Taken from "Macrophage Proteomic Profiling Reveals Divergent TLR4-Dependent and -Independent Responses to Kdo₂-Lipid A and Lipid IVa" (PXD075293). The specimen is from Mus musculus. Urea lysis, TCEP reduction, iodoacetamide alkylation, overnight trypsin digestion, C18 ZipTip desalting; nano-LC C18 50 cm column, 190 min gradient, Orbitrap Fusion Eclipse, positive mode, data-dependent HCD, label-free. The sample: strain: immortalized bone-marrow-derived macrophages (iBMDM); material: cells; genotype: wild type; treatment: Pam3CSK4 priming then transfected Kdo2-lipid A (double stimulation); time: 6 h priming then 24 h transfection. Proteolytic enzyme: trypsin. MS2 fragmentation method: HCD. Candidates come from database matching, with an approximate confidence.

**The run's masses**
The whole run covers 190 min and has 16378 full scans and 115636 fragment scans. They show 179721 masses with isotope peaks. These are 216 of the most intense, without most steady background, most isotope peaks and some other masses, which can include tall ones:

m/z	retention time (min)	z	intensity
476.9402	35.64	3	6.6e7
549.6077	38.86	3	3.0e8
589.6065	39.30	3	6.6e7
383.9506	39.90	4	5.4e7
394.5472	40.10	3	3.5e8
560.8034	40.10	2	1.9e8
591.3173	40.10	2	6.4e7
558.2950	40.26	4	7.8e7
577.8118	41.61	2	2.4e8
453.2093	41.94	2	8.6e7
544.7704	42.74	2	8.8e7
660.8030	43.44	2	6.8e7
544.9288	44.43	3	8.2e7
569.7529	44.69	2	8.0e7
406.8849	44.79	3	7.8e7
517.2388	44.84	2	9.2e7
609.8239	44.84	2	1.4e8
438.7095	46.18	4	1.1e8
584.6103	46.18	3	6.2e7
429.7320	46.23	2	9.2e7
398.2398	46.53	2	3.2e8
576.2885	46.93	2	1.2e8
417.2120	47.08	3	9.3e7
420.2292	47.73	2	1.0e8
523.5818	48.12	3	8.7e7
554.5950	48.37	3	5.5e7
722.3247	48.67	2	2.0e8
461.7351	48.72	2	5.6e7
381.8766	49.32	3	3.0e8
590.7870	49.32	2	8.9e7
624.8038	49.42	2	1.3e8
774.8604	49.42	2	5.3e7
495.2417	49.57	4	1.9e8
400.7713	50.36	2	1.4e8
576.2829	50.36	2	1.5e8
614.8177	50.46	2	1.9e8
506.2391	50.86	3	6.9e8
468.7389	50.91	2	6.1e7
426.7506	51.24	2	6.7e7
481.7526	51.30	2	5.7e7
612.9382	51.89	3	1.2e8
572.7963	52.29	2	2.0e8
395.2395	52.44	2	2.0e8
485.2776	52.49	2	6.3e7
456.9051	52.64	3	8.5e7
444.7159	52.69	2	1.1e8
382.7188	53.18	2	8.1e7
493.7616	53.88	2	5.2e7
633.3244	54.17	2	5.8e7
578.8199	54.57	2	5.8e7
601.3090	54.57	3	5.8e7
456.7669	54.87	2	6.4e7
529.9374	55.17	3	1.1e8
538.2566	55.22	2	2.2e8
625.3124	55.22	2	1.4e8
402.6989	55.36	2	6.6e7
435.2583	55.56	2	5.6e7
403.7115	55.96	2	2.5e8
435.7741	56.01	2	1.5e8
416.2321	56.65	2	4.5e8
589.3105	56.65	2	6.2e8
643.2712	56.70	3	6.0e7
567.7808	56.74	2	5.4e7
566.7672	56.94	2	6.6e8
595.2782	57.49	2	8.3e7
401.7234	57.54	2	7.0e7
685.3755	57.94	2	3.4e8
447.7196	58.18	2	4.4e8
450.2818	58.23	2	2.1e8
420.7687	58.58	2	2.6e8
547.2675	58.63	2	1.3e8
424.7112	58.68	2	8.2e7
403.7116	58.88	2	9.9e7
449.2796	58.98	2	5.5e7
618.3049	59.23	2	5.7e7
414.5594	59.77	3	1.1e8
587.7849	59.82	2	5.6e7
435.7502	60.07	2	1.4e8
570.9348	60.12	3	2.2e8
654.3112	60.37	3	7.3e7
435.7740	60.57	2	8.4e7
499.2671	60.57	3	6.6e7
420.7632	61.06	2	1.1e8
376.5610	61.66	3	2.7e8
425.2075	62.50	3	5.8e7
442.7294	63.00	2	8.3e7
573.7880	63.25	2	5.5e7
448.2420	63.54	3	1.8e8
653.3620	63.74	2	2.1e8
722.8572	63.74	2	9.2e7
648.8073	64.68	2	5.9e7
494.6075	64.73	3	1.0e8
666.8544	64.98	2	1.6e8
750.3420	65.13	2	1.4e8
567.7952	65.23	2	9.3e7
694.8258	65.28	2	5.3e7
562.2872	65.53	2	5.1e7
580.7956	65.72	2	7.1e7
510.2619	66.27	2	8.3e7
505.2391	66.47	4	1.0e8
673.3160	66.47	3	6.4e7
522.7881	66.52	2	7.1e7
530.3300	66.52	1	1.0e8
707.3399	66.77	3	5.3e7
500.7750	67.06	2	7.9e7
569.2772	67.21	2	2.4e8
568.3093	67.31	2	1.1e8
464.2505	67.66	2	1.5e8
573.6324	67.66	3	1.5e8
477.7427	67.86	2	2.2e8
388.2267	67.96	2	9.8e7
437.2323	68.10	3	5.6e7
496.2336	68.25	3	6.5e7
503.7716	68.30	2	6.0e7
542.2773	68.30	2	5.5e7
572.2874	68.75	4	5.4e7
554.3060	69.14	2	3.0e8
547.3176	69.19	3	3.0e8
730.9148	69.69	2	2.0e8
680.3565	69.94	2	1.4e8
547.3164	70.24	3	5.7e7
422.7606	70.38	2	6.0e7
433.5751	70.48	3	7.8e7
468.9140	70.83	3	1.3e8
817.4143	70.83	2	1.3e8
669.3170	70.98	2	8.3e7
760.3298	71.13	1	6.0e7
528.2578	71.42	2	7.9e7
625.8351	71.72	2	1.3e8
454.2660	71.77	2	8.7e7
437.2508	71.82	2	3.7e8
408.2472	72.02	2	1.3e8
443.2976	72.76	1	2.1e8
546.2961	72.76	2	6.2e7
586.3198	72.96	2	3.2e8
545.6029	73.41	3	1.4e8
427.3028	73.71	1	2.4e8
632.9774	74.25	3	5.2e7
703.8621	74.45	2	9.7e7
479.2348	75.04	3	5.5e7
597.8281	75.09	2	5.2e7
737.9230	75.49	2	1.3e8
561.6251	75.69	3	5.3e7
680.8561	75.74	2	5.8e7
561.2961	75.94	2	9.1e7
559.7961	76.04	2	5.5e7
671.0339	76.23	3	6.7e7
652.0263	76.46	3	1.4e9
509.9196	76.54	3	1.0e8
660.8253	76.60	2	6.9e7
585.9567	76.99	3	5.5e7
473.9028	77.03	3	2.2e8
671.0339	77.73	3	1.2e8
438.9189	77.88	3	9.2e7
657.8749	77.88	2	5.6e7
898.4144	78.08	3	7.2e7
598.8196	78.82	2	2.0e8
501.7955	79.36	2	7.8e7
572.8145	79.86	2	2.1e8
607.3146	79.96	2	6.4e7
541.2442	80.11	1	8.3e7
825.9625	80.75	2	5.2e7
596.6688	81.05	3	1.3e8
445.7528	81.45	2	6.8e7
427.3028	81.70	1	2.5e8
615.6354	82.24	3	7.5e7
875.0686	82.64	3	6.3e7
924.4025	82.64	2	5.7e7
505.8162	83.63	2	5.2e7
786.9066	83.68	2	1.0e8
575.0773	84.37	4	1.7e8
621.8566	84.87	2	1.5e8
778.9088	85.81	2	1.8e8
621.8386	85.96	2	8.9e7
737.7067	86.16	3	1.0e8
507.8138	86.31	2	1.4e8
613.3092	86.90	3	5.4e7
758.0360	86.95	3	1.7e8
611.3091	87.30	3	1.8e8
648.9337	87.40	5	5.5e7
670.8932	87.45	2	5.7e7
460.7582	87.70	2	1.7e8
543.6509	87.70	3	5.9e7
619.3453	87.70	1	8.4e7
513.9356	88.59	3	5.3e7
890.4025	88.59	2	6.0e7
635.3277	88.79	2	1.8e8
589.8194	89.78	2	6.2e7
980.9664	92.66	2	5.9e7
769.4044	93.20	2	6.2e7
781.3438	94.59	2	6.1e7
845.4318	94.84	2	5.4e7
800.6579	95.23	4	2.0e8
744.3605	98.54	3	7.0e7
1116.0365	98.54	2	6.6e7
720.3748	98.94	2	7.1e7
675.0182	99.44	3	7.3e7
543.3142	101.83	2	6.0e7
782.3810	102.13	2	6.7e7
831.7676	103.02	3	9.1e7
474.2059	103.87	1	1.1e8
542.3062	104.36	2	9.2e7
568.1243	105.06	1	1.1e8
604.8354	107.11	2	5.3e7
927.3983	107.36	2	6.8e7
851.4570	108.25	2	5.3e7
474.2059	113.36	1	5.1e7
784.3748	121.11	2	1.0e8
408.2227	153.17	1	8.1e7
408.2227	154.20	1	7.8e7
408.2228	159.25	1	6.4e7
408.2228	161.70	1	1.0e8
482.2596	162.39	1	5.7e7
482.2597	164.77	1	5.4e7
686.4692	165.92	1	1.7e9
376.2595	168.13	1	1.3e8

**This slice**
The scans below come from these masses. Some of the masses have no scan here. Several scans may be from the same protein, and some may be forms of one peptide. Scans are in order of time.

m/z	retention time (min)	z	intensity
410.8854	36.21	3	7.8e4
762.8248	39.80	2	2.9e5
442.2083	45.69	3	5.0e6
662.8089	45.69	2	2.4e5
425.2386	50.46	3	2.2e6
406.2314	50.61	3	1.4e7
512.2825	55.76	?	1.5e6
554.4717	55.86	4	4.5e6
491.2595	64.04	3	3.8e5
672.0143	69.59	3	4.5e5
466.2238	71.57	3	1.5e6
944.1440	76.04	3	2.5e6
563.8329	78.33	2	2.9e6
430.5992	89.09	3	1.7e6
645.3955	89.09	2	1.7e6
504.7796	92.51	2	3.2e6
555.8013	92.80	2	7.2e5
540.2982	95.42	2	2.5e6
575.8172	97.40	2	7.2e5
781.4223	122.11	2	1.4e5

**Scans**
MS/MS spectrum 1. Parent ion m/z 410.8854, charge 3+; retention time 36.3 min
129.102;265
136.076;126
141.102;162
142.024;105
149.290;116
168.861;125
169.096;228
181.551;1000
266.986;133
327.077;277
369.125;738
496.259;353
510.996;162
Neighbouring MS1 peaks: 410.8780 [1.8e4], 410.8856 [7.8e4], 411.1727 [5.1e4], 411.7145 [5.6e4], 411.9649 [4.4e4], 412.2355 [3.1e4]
ID: APAPPAM(ox)HAVPR
Chance of being right: 0.60
Fragment annotation: [(141.102, "a2"), (169.096, "b2"), (496.259, "y9^2")]

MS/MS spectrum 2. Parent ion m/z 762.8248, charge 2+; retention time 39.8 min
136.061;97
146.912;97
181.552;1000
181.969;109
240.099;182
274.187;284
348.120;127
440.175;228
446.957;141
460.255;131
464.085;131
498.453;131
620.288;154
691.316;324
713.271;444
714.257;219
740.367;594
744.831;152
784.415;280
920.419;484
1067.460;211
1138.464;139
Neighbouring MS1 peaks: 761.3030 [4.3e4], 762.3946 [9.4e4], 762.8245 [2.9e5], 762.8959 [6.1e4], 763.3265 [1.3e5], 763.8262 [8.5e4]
ID: EQEAM(ox)GTAAC(cam)ADVR
Chance of being right: 0.90
Fragment annotation: [(240.099, "b2-18"), (274.187, "y2"), (348.120, "int(EAM(ox))"), (440.175, "b4-18"), (460.255, "y4"), (620.288, "y5"), (691.316, "y6"), (920.419, "y9"), (1067.460, "y10")]

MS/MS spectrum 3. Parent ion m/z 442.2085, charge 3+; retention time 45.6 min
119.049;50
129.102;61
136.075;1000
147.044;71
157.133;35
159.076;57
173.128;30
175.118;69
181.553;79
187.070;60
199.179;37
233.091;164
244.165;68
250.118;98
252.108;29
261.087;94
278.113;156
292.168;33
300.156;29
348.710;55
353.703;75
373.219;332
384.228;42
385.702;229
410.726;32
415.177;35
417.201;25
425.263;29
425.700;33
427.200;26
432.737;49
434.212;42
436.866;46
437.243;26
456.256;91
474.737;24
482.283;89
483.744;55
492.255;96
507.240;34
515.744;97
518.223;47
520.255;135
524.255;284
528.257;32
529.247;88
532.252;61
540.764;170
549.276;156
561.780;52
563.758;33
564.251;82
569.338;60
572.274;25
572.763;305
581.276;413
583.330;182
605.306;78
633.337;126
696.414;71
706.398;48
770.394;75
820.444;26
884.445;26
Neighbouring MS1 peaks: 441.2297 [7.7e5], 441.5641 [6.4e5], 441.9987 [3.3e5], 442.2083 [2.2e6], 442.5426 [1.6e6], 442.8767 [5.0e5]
ID: YNYNHLM(ox)PTR
Chance of being right: 0.99
Fragment annotation: [(136.075, "immonium Y"), (175.118, "y1"), (250.118, "a2"), (252.108, "int(NH)"), (261.087, "b2-17"), (278.113, "b2"), (353.703, "y6-64^2"), (373.219, "y3"), (385.702, "y6^2"), (434.212, "y7-17^2"), (456.256, "y4-64"), (492.255, "y8-64^2"), (515.744, "y8-17^2"), (520.255, "y4"), (524.255, "y8^2"), (528.257, "int(YNHL)"), (549.276, "y9-64^2"), (569.338, "y5-64"), (572.274, "y9-18^2"), (572.763, "y9-17^2"), (581.276, "y9^2"), (633.337, "y5"), (706.398, "y6-64"), (770.394, "y6"), (820.444, "y7-64"), (884.445, "y7")]

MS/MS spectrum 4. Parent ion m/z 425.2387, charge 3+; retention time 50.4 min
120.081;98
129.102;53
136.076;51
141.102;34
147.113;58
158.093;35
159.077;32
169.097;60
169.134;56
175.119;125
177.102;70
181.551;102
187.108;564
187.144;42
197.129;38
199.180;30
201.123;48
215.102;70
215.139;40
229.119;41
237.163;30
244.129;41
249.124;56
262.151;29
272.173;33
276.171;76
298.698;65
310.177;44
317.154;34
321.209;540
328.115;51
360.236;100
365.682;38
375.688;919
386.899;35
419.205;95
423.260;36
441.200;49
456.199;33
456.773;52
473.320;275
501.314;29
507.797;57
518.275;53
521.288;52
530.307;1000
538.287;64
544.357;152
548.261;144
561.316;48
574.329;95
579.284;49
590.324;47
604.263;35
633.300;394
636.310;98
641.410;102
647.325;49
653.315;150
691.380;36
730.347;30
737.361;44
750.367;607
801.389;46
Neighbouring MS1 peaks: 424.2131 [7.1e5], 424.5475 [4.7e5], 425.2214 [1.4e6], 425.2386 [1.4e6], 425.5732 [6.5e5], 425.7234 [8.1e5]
ID: DVFRDPALK(cam)R
Chance of being right: 0.90
Fragment annotation: [(120.081, "immonium F"), (141.102, "int(PA-28)"), (158.093, "y1-17"), (169.097, "int(PA)"), (175.119, "y1"), (187.108, "a2"), (215.102, "b2"), (237.163, "y3^2"), (317.154, "b5^2"), (321.209, "y5^2"), (360.236, "y2"), (365.682, "b6^2"), (386.899, "y9^3"), (419.205, "int(FRD)"), (456.773, "y7^2"), (473.320, "y3"), (518.275, "b4"), (530.307, "y8^2"), (544.357, "y4"), (633.300, "b5"), (641.410, "y5"), (730.347, "b6"), (801.389, "b7")]

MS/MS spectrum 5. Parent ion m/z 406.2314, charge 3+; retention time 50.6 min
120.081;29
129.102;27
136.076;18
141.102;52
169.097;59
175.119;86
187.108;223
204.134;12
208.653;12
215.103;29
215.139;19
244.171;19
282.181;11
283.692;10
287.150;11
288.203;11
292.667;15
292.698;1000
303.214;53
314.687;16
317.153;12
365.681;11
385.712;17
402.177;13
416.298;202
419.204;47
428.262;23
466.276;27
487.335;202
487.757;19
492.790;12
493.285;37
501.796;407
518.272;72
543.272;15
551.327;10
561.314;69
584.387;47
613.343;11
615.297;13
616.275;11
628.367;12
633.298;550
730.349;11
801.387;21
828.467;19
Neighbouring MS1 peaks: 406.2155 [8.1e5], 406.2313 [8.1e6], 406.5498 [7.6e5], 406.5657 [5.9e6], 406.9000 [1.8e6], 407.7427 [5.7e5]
Relative to scan 4, the neutral mass is about 57.02 Da lighter. Recurring here: that scan's b2, b4, b5, b5^2, b6, b6^2, b7 and y1. Moved by the same mass, divided by the ion's charge: scan 4's y2 to 303.214, y3 to 416.298, y3^2 to 208.653, y4 to 487.335, y5 to 584.387.
ID: DVFRDPALKR
Chance of being right: 0.99
Fragment annotation: [(120.081, "immonium F"), (141.102, "int(PA-28)"), (169.097, "int(PA)"), (175.119, "y1"), (187.108, "a2"), (208.653, "y3^2"), (215.103, "b2"), (244.171, "y4^2"), (282.181, "int(PAL)"), (292.698, "y5^2"), (303.214, "y2"), (317.153, "b5^2"), (365.681, "b6^2"), (416.298, "y3"), (419.204, "int(FRD)"), (428.262, "y7^2"), (487.335, "y4"), (492.790, "y8-18^2"), (493.285, "y8-17^2"), (501.796, "y8^2"), (518.272, "b4"), (551.327, "y9^2"), (584.387, "y5"), (616.275, "b5-17"), (633.298, "b5"), (730.349, "b6"), (801.387, "b7")]

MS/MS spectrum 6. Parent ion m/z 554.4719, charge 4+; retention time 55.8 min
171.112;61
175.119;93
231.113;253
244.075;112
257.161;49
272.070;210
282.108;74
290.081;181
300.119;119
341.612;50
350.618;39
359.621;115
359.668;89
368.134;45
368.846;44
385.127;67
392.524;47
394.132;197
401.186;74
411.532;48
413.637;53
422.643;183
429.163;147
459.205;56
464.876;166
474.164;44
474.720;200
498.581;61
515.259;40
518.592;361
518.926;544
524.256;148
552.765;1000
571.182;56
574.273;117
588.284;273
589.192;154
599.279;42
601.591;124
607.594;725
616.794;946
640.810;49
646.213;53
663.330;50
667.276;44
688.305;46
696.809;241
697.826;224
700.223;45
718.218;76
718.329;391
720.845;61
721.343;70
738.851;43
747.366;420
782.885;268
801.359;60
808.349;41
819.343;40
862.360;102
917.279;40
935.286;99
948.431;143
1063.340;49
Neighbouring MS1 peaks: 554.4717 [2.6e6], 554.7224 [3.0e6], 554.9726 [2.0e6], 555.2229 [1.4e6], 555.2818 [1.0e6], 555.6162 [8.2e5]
ID: no confident match

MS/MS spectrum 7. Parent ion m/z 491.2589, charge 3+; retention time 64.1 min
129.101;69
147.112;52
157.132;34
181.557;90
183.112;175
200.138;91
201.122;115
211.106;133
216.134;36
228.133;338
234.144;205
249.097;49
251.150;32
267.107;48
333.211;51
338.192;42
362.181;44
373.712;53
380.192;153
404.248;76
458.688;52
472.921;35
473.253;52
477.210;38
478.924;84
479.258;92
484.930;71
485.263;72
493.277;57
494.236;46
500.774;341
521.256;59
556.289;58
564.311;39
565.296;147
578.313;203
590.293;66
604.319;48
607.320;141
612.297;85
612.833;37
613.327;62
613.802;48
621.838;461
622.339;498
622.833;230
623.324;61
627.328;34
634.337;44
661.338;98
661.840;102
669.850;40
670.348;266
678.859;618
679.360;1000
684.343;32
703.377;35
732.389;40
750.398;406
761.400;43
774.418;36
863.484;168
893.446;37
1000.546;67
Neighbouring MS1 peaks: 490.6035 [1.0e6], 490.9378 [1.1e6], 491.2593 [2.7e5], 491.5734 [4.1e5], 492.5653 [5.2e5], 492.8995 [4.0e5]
ID: KFLPGM(ox)AVGFSSSK
Chance of being right: 0.65
Fragment annotation: [(129.101, "y1-18"), (147.112, "y1"), (216.134, "y2-18"), (234.144, "y2"), (485.263, "precursor-18^3"), (590.293, "y12-17^2"), (612.297, "y6"), (761.400, "b7")]
Probable co-eluting peptide: LNLEHIATSSAVSK (3+), giving b2 228.133, y3 333.211, y4 404.248, y6 578.313, b5 607.320, y7 679.360, y8 750.398, y9 863.484, y10 1000.546

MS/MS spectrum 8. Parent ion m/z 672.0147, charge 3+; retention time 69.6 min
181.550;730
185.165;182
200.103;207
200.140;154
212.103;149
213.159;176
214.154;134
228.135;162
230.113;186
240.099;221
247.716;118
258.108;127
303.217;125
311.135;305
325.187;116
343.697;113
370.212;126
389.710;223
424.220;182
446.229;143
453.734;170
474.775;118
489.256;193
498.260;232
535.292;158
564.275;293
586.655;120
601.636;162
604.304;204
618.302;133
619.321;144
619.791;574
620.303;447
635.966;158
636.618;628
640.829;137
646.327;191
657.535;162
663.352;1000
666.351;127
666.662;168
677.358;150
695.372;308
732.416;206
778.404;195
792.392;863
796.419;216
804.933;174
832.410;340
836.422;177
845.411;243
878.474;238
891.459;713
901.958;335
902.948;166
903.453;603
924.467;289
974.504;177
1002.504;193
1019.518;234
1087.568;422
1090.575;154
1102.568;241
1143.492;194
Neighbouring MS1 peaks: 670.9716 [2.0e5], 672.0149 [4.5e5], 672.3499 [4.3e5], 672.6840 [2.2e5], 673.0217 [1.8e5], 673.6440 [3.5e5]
ID: EPVQQLTQAQVEQM(ox)QLK
Chance of being right: 0.99
Fragment annotation: [(325.187, "int(PVQ)"), (446.229, "y7^2"), (535.292, "y4"), (564.275, "b5-18"), (646.327, "y5-17"), (663.352, "y5"), (677.358, "b6-18"), (695.372, "b6"), (778.404, "b7-18"), (792.392, "y6"), (796.419, "b7"), (836.422, "y14-17^2"), (891.459, "y7"), (924.467, "b8"), (1002.504, "y8-17"), (1019.518, "y8")]

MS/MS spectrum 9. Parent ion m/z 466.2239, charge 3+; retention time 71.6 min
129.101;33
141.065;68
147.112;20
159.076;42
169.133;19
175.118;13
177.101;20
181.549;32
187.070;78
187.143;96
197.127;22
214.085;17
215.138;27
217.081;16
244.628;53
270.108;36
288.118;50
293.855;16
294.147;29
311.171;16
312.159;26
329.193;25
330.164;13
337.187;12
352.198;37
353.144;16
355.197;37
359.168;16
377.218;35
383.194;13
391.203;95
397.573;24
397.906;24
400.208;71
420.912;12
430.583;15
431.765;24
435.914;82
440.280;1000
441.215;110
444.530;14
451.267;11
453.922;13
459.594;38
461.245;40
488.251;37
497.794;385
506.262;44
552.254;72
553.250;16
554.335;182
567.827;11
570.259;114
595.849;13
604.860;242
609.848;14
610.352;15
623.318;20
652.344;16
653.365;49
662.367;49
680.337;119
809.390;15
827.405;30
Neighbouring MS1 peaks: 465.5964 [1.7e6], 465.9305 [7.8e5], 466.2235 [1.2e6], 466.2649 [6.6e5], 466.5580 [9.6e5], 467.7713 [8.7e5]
ID: TLHVGDGFEFM(ox)K
Chance of being right: 0.99
Fragment annotation: [(129.101, "y1-18"), (147.112, "y1"), (187.143, "a2"), (197.127, "b2-18"), (215.138, "b2"), (294.147, "y2"), (312.159, "b6^2"), (352.198, "b3"), (359.168, "y5^2"), (377.218, "y3-64"), (441.215, "y3"), (451.267, "b4"), (506.262, "y4-64"), (552.254, "b10^2"), (570.259, "y4"), (623.318, "b6"), (652.344, "a7"), (680.337, "b7"), (809.390, "b8-18"), (827.405, "b8")]

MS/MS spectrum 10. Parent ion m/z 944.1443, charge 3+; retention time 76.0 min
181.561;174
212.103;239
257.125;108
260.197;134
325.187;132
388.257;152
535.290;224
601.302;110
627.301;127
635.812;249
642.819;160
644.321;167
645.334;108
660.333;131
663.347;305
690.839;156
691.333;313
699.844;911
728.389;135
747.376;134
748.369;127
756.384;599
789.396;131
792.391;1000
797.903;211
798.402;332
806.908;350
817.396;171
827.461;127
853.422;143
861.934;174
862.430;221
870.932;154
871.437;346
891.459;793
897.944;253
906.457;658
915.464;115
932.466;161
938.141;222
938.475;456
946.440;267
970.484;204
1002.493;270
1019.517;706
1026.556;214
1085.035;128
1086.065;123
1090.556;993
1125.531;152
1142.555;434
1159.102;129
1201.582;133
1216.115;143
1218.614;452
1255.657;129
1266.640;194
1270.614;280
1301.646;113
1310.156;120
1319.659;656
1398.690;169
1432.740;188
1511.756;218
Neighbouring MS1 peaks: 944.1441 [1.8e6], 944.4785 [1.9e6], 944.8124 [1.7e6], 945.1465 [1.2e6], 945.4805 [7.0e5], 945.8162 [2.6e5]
Relative to scan 8, the neutral mass is about 816.39 Da heavier. The peaks in common include scan 8's y4, y5, y6, y7 and y8. Shifted by that mass: scan 8's b6 to 1511.756 (b13 here).
ID: NPSTNFREPVQQLTQAQVEQM(ox)QLK
Chance of being right: 0.99
Fragment annotation: [(212.103, "b2"), (257.125, "int(QQ)"), (260.197, "y2"), (325.187, "int(PVQ)"), (388.257, "y3"), (535.290, "y4"), (601.302, "y10-17^2"), (627.301, "b11-17^2"), (635.812, "b11^2"), (660.333, "y11^2"), (663.347, "y5"), (690.839, "b12-18^2"), (691.333, "b12-17^2"), (699.844, "b12^2"), (728.389, "y6-64"), (747.376, "b13-18^2"), (756.384, "b13^2"), (789.396, "a7"), (792.391, "y6"), (797.903, "b14-18^2"), (798.402, "b14-17^2"), (806.908, "b14^2"), (817.396, "b7"), (827.461, "y7-64"), (861.934, "b15-18^2"), (862.430, "b15-17^2"), (870.932, "b15^2"), (891.459, "y7"), (897.944, "b16-17^2"), (906.457, "b16^2"), (938.141, "precursor-18^3"), (938.475, "precursor-17^3"), (946.440, "b8"), (970.484, "b17^2"), (1002.493, "y8-17"), (1019.517, "y8"), (1026.556, "y9-64"), (1090.556, "y9"), (1125.531, "b10-17"), (1142.555, "b10"), (1159.102, "y19^2"), (1201.582, "y10-17"), (1216.115, "y20^2"), (1218.614, "y10"), (1255.657, "y11-64"), (1266.640, "y21^2"), (1270.614, "b11"), (1301.646, "y11-18"), (1310.156, "y22^2"), (1319.659, "y11"), (1398.690, "b12"), (1432.740, "y12"), (1511.756, "b13")]

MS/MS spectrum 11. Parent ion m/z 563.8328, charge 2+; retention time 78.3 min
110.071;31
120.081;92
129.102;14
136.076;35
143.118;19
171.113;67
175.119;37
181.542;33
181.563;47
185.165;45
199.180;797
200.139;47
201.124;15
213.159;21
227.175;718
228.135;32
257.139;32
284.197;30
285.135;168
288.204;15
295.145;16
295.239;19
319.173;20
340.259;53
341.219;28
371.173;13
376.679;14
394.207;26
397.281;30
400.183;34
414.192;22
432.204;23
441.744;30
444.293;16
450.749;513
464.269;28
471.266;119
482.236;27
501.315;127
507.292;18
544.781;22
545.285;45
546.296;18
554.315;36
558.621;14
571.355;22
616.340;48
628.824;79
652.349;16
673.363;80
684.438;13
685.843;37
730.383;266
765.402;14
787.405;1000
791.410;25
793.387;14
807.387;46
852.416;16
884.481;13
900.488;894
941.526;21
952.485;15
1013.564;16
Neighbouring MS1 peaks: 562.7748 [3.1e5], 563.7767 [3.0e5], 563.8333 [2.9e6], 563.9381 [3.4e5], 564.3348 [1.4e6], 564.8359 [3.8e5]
ID: LIIGGGDGGVLR
Chance of being right: 0.99
Fragment annotation: [(143.118, "int(IG-28)"), (171.113, "int(IG)"), (175.119, "y1"), (185.165, "int(VL-28)"), (199.180, "a2"), (213.159, "int(VL)"), (227.175, "b2"), (228.135, "int(IGG)"), (284.197, "int(IIG)"), (288.204, "y2"), (340.259, "b3"), (341.219, "int(IIGG)"), (394.207, "y9^2"), (397.281, "b4"), (441.744, "y10-18^2"), (444.293, "y4"), (450.749, "y10^2"), (501.315, "y5"), (507.292, "y11^2"), (616.340, "y6"), (673.363, "y7"), (730.383, "y8"), (787.405, "y9"), (900.488, "y10")]

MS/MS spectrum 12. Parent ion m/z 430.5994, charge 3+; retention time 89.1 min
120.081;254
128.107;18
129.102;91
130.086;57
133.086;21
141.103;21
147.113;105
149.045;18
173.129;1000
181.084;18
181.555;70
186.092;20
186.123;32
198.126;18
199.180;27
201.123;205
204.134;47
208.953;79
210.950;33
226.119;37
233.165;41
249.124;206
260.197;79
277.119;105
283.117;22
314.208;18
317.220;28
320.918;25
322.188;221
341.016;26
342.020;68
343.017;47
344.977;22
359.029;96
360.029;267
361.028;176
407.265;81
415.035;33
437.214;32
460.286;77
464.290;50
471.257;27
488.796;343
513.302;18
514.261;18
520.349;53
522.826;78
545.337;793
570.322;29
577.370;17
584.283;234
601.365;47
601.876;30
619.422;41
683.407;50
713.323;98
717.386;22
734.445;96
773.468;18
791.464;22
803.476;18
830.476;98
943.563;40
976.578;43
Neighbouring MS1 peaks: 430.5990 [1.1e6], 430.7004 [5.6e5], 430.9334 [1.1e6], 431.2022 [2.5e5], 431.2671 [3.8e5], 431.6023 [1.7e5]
ID: SLLNKDVIFLK
Chance of being right: 0.99
Fragment annotation: [(120.081, "immonium F"), (129.102, "y1-18"), (130.086, "y1-17"), (147.113, "y1"), (173.129, "a2"), (201.123, "b2"), (204.134, "y3^2"), (260.197, "y2"), (314.208, "b3"), (407.265, "y3"), (471.257, "int(LNKD)"), (488.796, "y8^2"), (520.349, "y4"), (545.337, "y9^2"), (601.876, "y10^2"), (619.422, "y5"), (734.445, "y6"), (976.578, "y8")]

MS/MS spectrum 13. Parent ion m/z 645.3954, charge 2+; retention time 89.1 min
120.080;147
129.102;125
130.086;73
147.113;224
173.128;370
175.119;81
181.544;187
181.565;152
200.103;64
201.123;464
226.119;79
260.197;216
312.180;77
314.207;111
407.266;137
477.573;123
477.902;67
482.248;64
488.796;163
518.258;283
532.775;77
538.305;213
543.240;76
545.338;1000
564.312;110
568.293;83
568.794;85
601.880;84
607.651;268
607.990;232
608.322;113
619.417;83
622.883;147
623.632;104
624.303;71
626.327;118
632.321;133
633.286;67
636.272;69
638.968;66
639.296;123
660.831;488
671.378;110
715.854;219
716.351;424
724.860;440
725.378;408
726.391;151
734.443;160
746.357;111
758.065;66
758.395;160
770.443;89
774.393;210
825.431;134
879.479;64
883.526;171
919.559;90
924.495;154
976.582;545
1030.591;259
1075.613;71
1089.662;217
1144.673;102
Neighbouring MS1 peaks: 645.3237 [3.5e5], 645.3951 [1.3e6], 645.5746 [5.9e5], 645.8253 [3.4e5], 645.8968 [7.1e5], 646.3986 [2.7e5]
The same neutral mass as scan 12, in a different charge state and at about the same time. Shared peaks include scan 12's y2, y3, y5, y6, y8, y8^2, y9^2 and y10^2.
ID: SLLNKDVIFLK
Chance of being right: 0.99
Fragment annotation: [(120.080, "immonium F"), (129.102, "y1-18"), (130.086, "y1-17"), (147.113, "y1"), (173.128, "a2"), (201.123, "b2"), (260.197, "y2"), (314.207, "b3"), (407.266, "y3"), (488.796, "y8^2"), (545.338, "y9^2"), (601.880, "y10^2"), (619.417, "y5"), (671.378, "b6"), (734.443, "y6"), (770.443, "b7"), (883.526, "b8"), (976.582, "y8"), (1030.591, "b9"), (1089.662, "y9")]

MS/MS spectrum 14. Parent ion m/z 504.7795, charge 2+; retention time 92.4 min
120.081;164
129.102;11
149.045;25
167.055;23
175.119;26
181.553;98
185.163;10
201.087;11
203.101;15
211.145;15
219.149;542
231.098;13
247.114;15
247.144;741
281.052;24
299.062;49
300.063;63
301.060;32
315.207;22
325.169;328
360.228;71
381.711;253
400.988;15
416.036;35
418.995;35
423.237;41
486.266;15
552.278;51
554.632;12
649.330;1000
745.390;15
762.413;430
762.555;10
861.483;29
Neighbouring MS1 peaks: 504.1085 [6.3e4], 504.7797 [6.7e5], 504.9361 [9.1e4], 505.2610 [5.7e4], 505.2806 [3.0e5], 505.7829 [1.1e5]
ID: FVLPEFTR
Chance of being right: 0.99
Fragment annotation: [(120.081, "immonium F"), (175.119, "y1"), (211.145, "int(LP)"), (219.149, "a2"), (247.144, "b2"), (325.169, "y5^2"), (360.228, "b3"), (381.711, "y6^2"), (423.237, "y3"), (552.278, "y4"), (649.330, "y5"), (745.390, "y6-17"), (762.413, "y6"), (861.483, "y7")]

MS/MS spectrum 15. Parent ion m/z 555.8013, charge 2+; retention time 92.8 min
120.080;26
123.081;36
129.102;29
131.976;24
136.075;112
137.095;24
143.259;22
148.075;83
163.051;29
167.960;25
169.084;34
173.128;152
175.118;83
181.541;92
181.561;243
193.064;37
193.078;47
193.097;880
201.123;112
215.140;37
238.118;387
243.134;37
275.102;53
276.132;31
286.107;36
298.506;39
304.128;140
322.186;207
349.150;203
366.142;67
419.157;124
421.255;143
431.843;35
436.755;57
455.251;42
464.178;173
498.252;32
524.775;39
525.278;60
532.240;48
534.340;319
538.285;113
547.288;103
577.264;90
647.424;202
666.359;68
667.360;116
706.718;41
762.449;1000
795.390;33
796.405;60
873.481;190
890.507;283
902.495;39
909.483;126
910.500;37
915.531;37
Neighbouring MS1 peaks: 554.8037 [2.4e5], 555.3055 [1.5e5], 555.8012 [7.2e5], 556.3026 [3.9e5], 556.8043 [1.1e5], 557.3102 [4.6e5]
ID: (cam)-YQDILVFR
Chance of being right: 0.90
Fragment annotation: [(120.080, "immonium F"), (136.075, "immonium Y"), (175.118, "y1"), (193.097, "a1"), (322.186, "y2"), (349.150, "b2"), (421.255, "y3"), (436.755, "y7-18^2"), (464.178, "b3"), (534.340, "y4"), (547.288, "precursor-17^2"), (577.264, "b4"), (647.424, "y5"), (762.449, "y6"), (873.481, "y7-17"), (890.507, "y7")]

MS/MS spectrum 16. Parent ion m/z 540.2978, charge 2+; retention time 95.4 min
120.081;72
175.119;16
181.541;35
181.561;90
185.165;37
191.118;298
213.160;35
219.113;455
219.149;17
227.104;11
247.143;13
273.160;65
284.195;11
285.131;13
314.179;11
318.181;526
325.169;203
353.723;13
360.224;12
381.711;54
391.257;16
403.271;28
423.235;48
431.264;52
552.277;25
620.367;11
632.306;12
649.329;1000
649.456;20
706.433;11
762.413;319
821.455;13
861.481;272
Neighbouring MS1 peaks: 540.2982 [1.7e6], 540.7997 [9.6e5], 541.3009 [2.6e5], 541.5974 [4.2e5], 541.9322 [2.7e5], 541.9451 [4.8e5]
Relative to scan 14, this peptide measures about 71.04 Da heavier. The peaks in common include that scan's y1, y3, y4, y5, y5^2, y6, y6^2 and y7. Shifted by that mass: that scan's b2 to 318.181 (b3 here), b3 to 431.264 (b4 here).
ID: AFVLPEFTR
Chance of being right: 0.99
Fragment annotation: [(120.081, "immonium F"), (175.119, "y1"), (185.165, "int(VL-28)"), (191.118, "a2"), (213.160, "int(VL)"), (219.113, "b2"), (219.149, "int(FV-28)"), (227.104, "int(PE)"), (247.143, "int(FV)"), (318.181, "b3"), (325.169, "y5^2"), (381.711, "y6^2"), (403.271, "a4"), (423.235, "y3"), (431.264, "b4"), (552.277, "y4"), (632.306, "y5-17"), (649.329, "y5"), (762.413, "y6"), (861.481, "y7")]

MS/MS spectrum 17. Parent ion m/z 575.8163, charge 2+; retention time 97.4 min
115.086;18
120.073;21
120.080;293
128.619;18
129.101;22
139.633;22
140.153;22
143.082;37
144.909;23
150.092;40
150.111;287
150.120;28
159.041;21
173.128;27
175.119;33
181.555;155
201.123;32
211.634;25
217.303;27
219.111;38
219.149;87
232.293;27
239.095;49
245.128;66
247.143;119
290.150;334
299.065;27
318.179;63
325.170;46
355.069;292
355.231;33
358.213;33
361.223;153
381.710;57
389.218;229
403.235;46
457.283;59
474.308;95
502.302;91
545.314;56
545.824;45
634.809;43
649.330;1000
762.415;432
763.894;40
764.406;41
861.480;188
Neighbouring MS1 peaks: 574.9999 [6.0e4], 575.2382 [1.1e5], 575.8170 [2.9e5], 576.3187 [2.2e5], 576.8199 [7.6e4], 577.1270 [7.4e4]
Relative to scan 16, the neutral mass is about 71.04 Da heavier. Shared peaks include scan 16's y1, y5, y5^2, y6, y6^2 and y7. Shifted by that mass: scan 16's b2 to 290.150 (b3 here), b3 to 389.218 (b4 here), b4 to 502.302 (b5 here).
ID: AAFVLPEFTR
Chance of being right: 0.98
Fragment annotation: [(115.086, "a2"), (120.080, "immonium F"), (143.082, "b2"), (175.119, "y1"), (219.111, "int(AF)"), (219.149, "int(FV-28)"), (247.143, "int(FV)"), (290.150, "b3"), (318.179, "int(AFV)"), (325.170, "y5^2"), (361.223, "a4"), (381.710, "y6^2"), (389.218, "b4"), (457.283, "int(FVLP)"), (474.308, "a5"), (502.302, "b5"), (649.330, "y5"), (762.415, "y6"), (861.480, "y7")]

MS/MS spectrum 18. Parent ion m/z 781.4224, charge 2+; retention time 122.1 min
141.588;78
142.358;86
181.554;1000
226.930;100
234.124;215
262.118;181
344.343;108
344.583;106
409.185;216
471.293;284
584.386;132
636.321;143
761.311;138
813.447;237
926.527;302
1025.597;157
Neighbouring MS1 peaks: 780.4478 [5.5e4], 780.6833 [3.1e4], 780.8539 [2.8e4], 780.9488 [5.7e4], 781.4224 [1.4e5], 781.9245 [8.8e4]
ID: NFFQVLDNLPNLK
Chance of being right: 0.99
Fragment annotation: [(234.124, "a2"), (262.118, "b2"), (409.185, "b3"), (471.293, "y4"), (584.386, "y5"), (636.321, "b5"), (813.447, "y7"), (926.527, "y8"), (1025.597, "y9")]

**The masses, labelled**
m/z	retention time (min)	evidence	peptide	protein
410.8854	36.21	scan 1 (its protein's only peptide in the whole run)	APAPPAM(ox)HAVPR (uncertain)	Fbxl18, if the peptide is right (rests on one peptide)
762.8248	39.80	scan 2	EQEAM(ox)GTAAC(cam)ADVR	Vps52
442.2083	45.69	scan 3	YNYNHLM(ox)PTR	Rpl27
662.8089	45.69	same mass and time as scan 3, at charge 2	YNYNHLM(ox)PTR	Rpl27
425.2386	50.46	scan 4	DVFRDPALK(cam)R	Rpl27
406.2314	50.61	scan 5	DVFRDPALKR	Rpl27
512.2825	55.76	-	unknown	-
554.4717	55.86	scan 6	unknown	-
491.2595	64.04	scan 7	KFLPGM(ox)AVGFSSSK (uncertain)	Srm, if the peptide is right
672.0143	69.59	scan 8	EPVQQLTQAQVEQM(ox)QLK	Srm
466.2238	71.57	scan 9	TLHVGDGFEFM(ox)K	Srm
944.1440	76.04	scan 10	NPSTNFREPVQQLTQAQVEQM(ox)QLK	Srm
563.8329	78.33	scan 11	LIIGGGDGGVLR	Srm
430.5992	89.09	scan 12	SLLNKDVIFLK	Pgk2
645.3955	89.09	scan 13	SLLNKDVIFLK	Pgk2
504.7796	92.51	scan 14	FVLPEFTR	Srm
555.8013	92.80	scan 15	(cam)-YQDILVFR	Srm
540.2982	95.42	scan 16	AFVLPEFTR	Srm
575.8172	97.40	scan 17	AAFVLPEFTR	Srm
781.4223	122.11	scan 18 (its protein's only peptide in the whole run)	NFFQVLDNLPNLK	Naip2 (rests on one peptide)

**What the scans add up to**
- Scans 3, 4 and 5: 2 peptides of Large ribosomal subunit protein eL27 (Rpl27, P61358). These scans cover residues 75-84 and 99-108 of its 136 residues.
- Scans 8, 9, 10, 11, 14, 15, 16 and 17: 8 peptides of Spermidine synthase (Srm, Q64674). These scans cover residues 48-55, 98-109, 150-161, 254-277 and 286-295 of its 302 residues. Scan 7 may belong here too.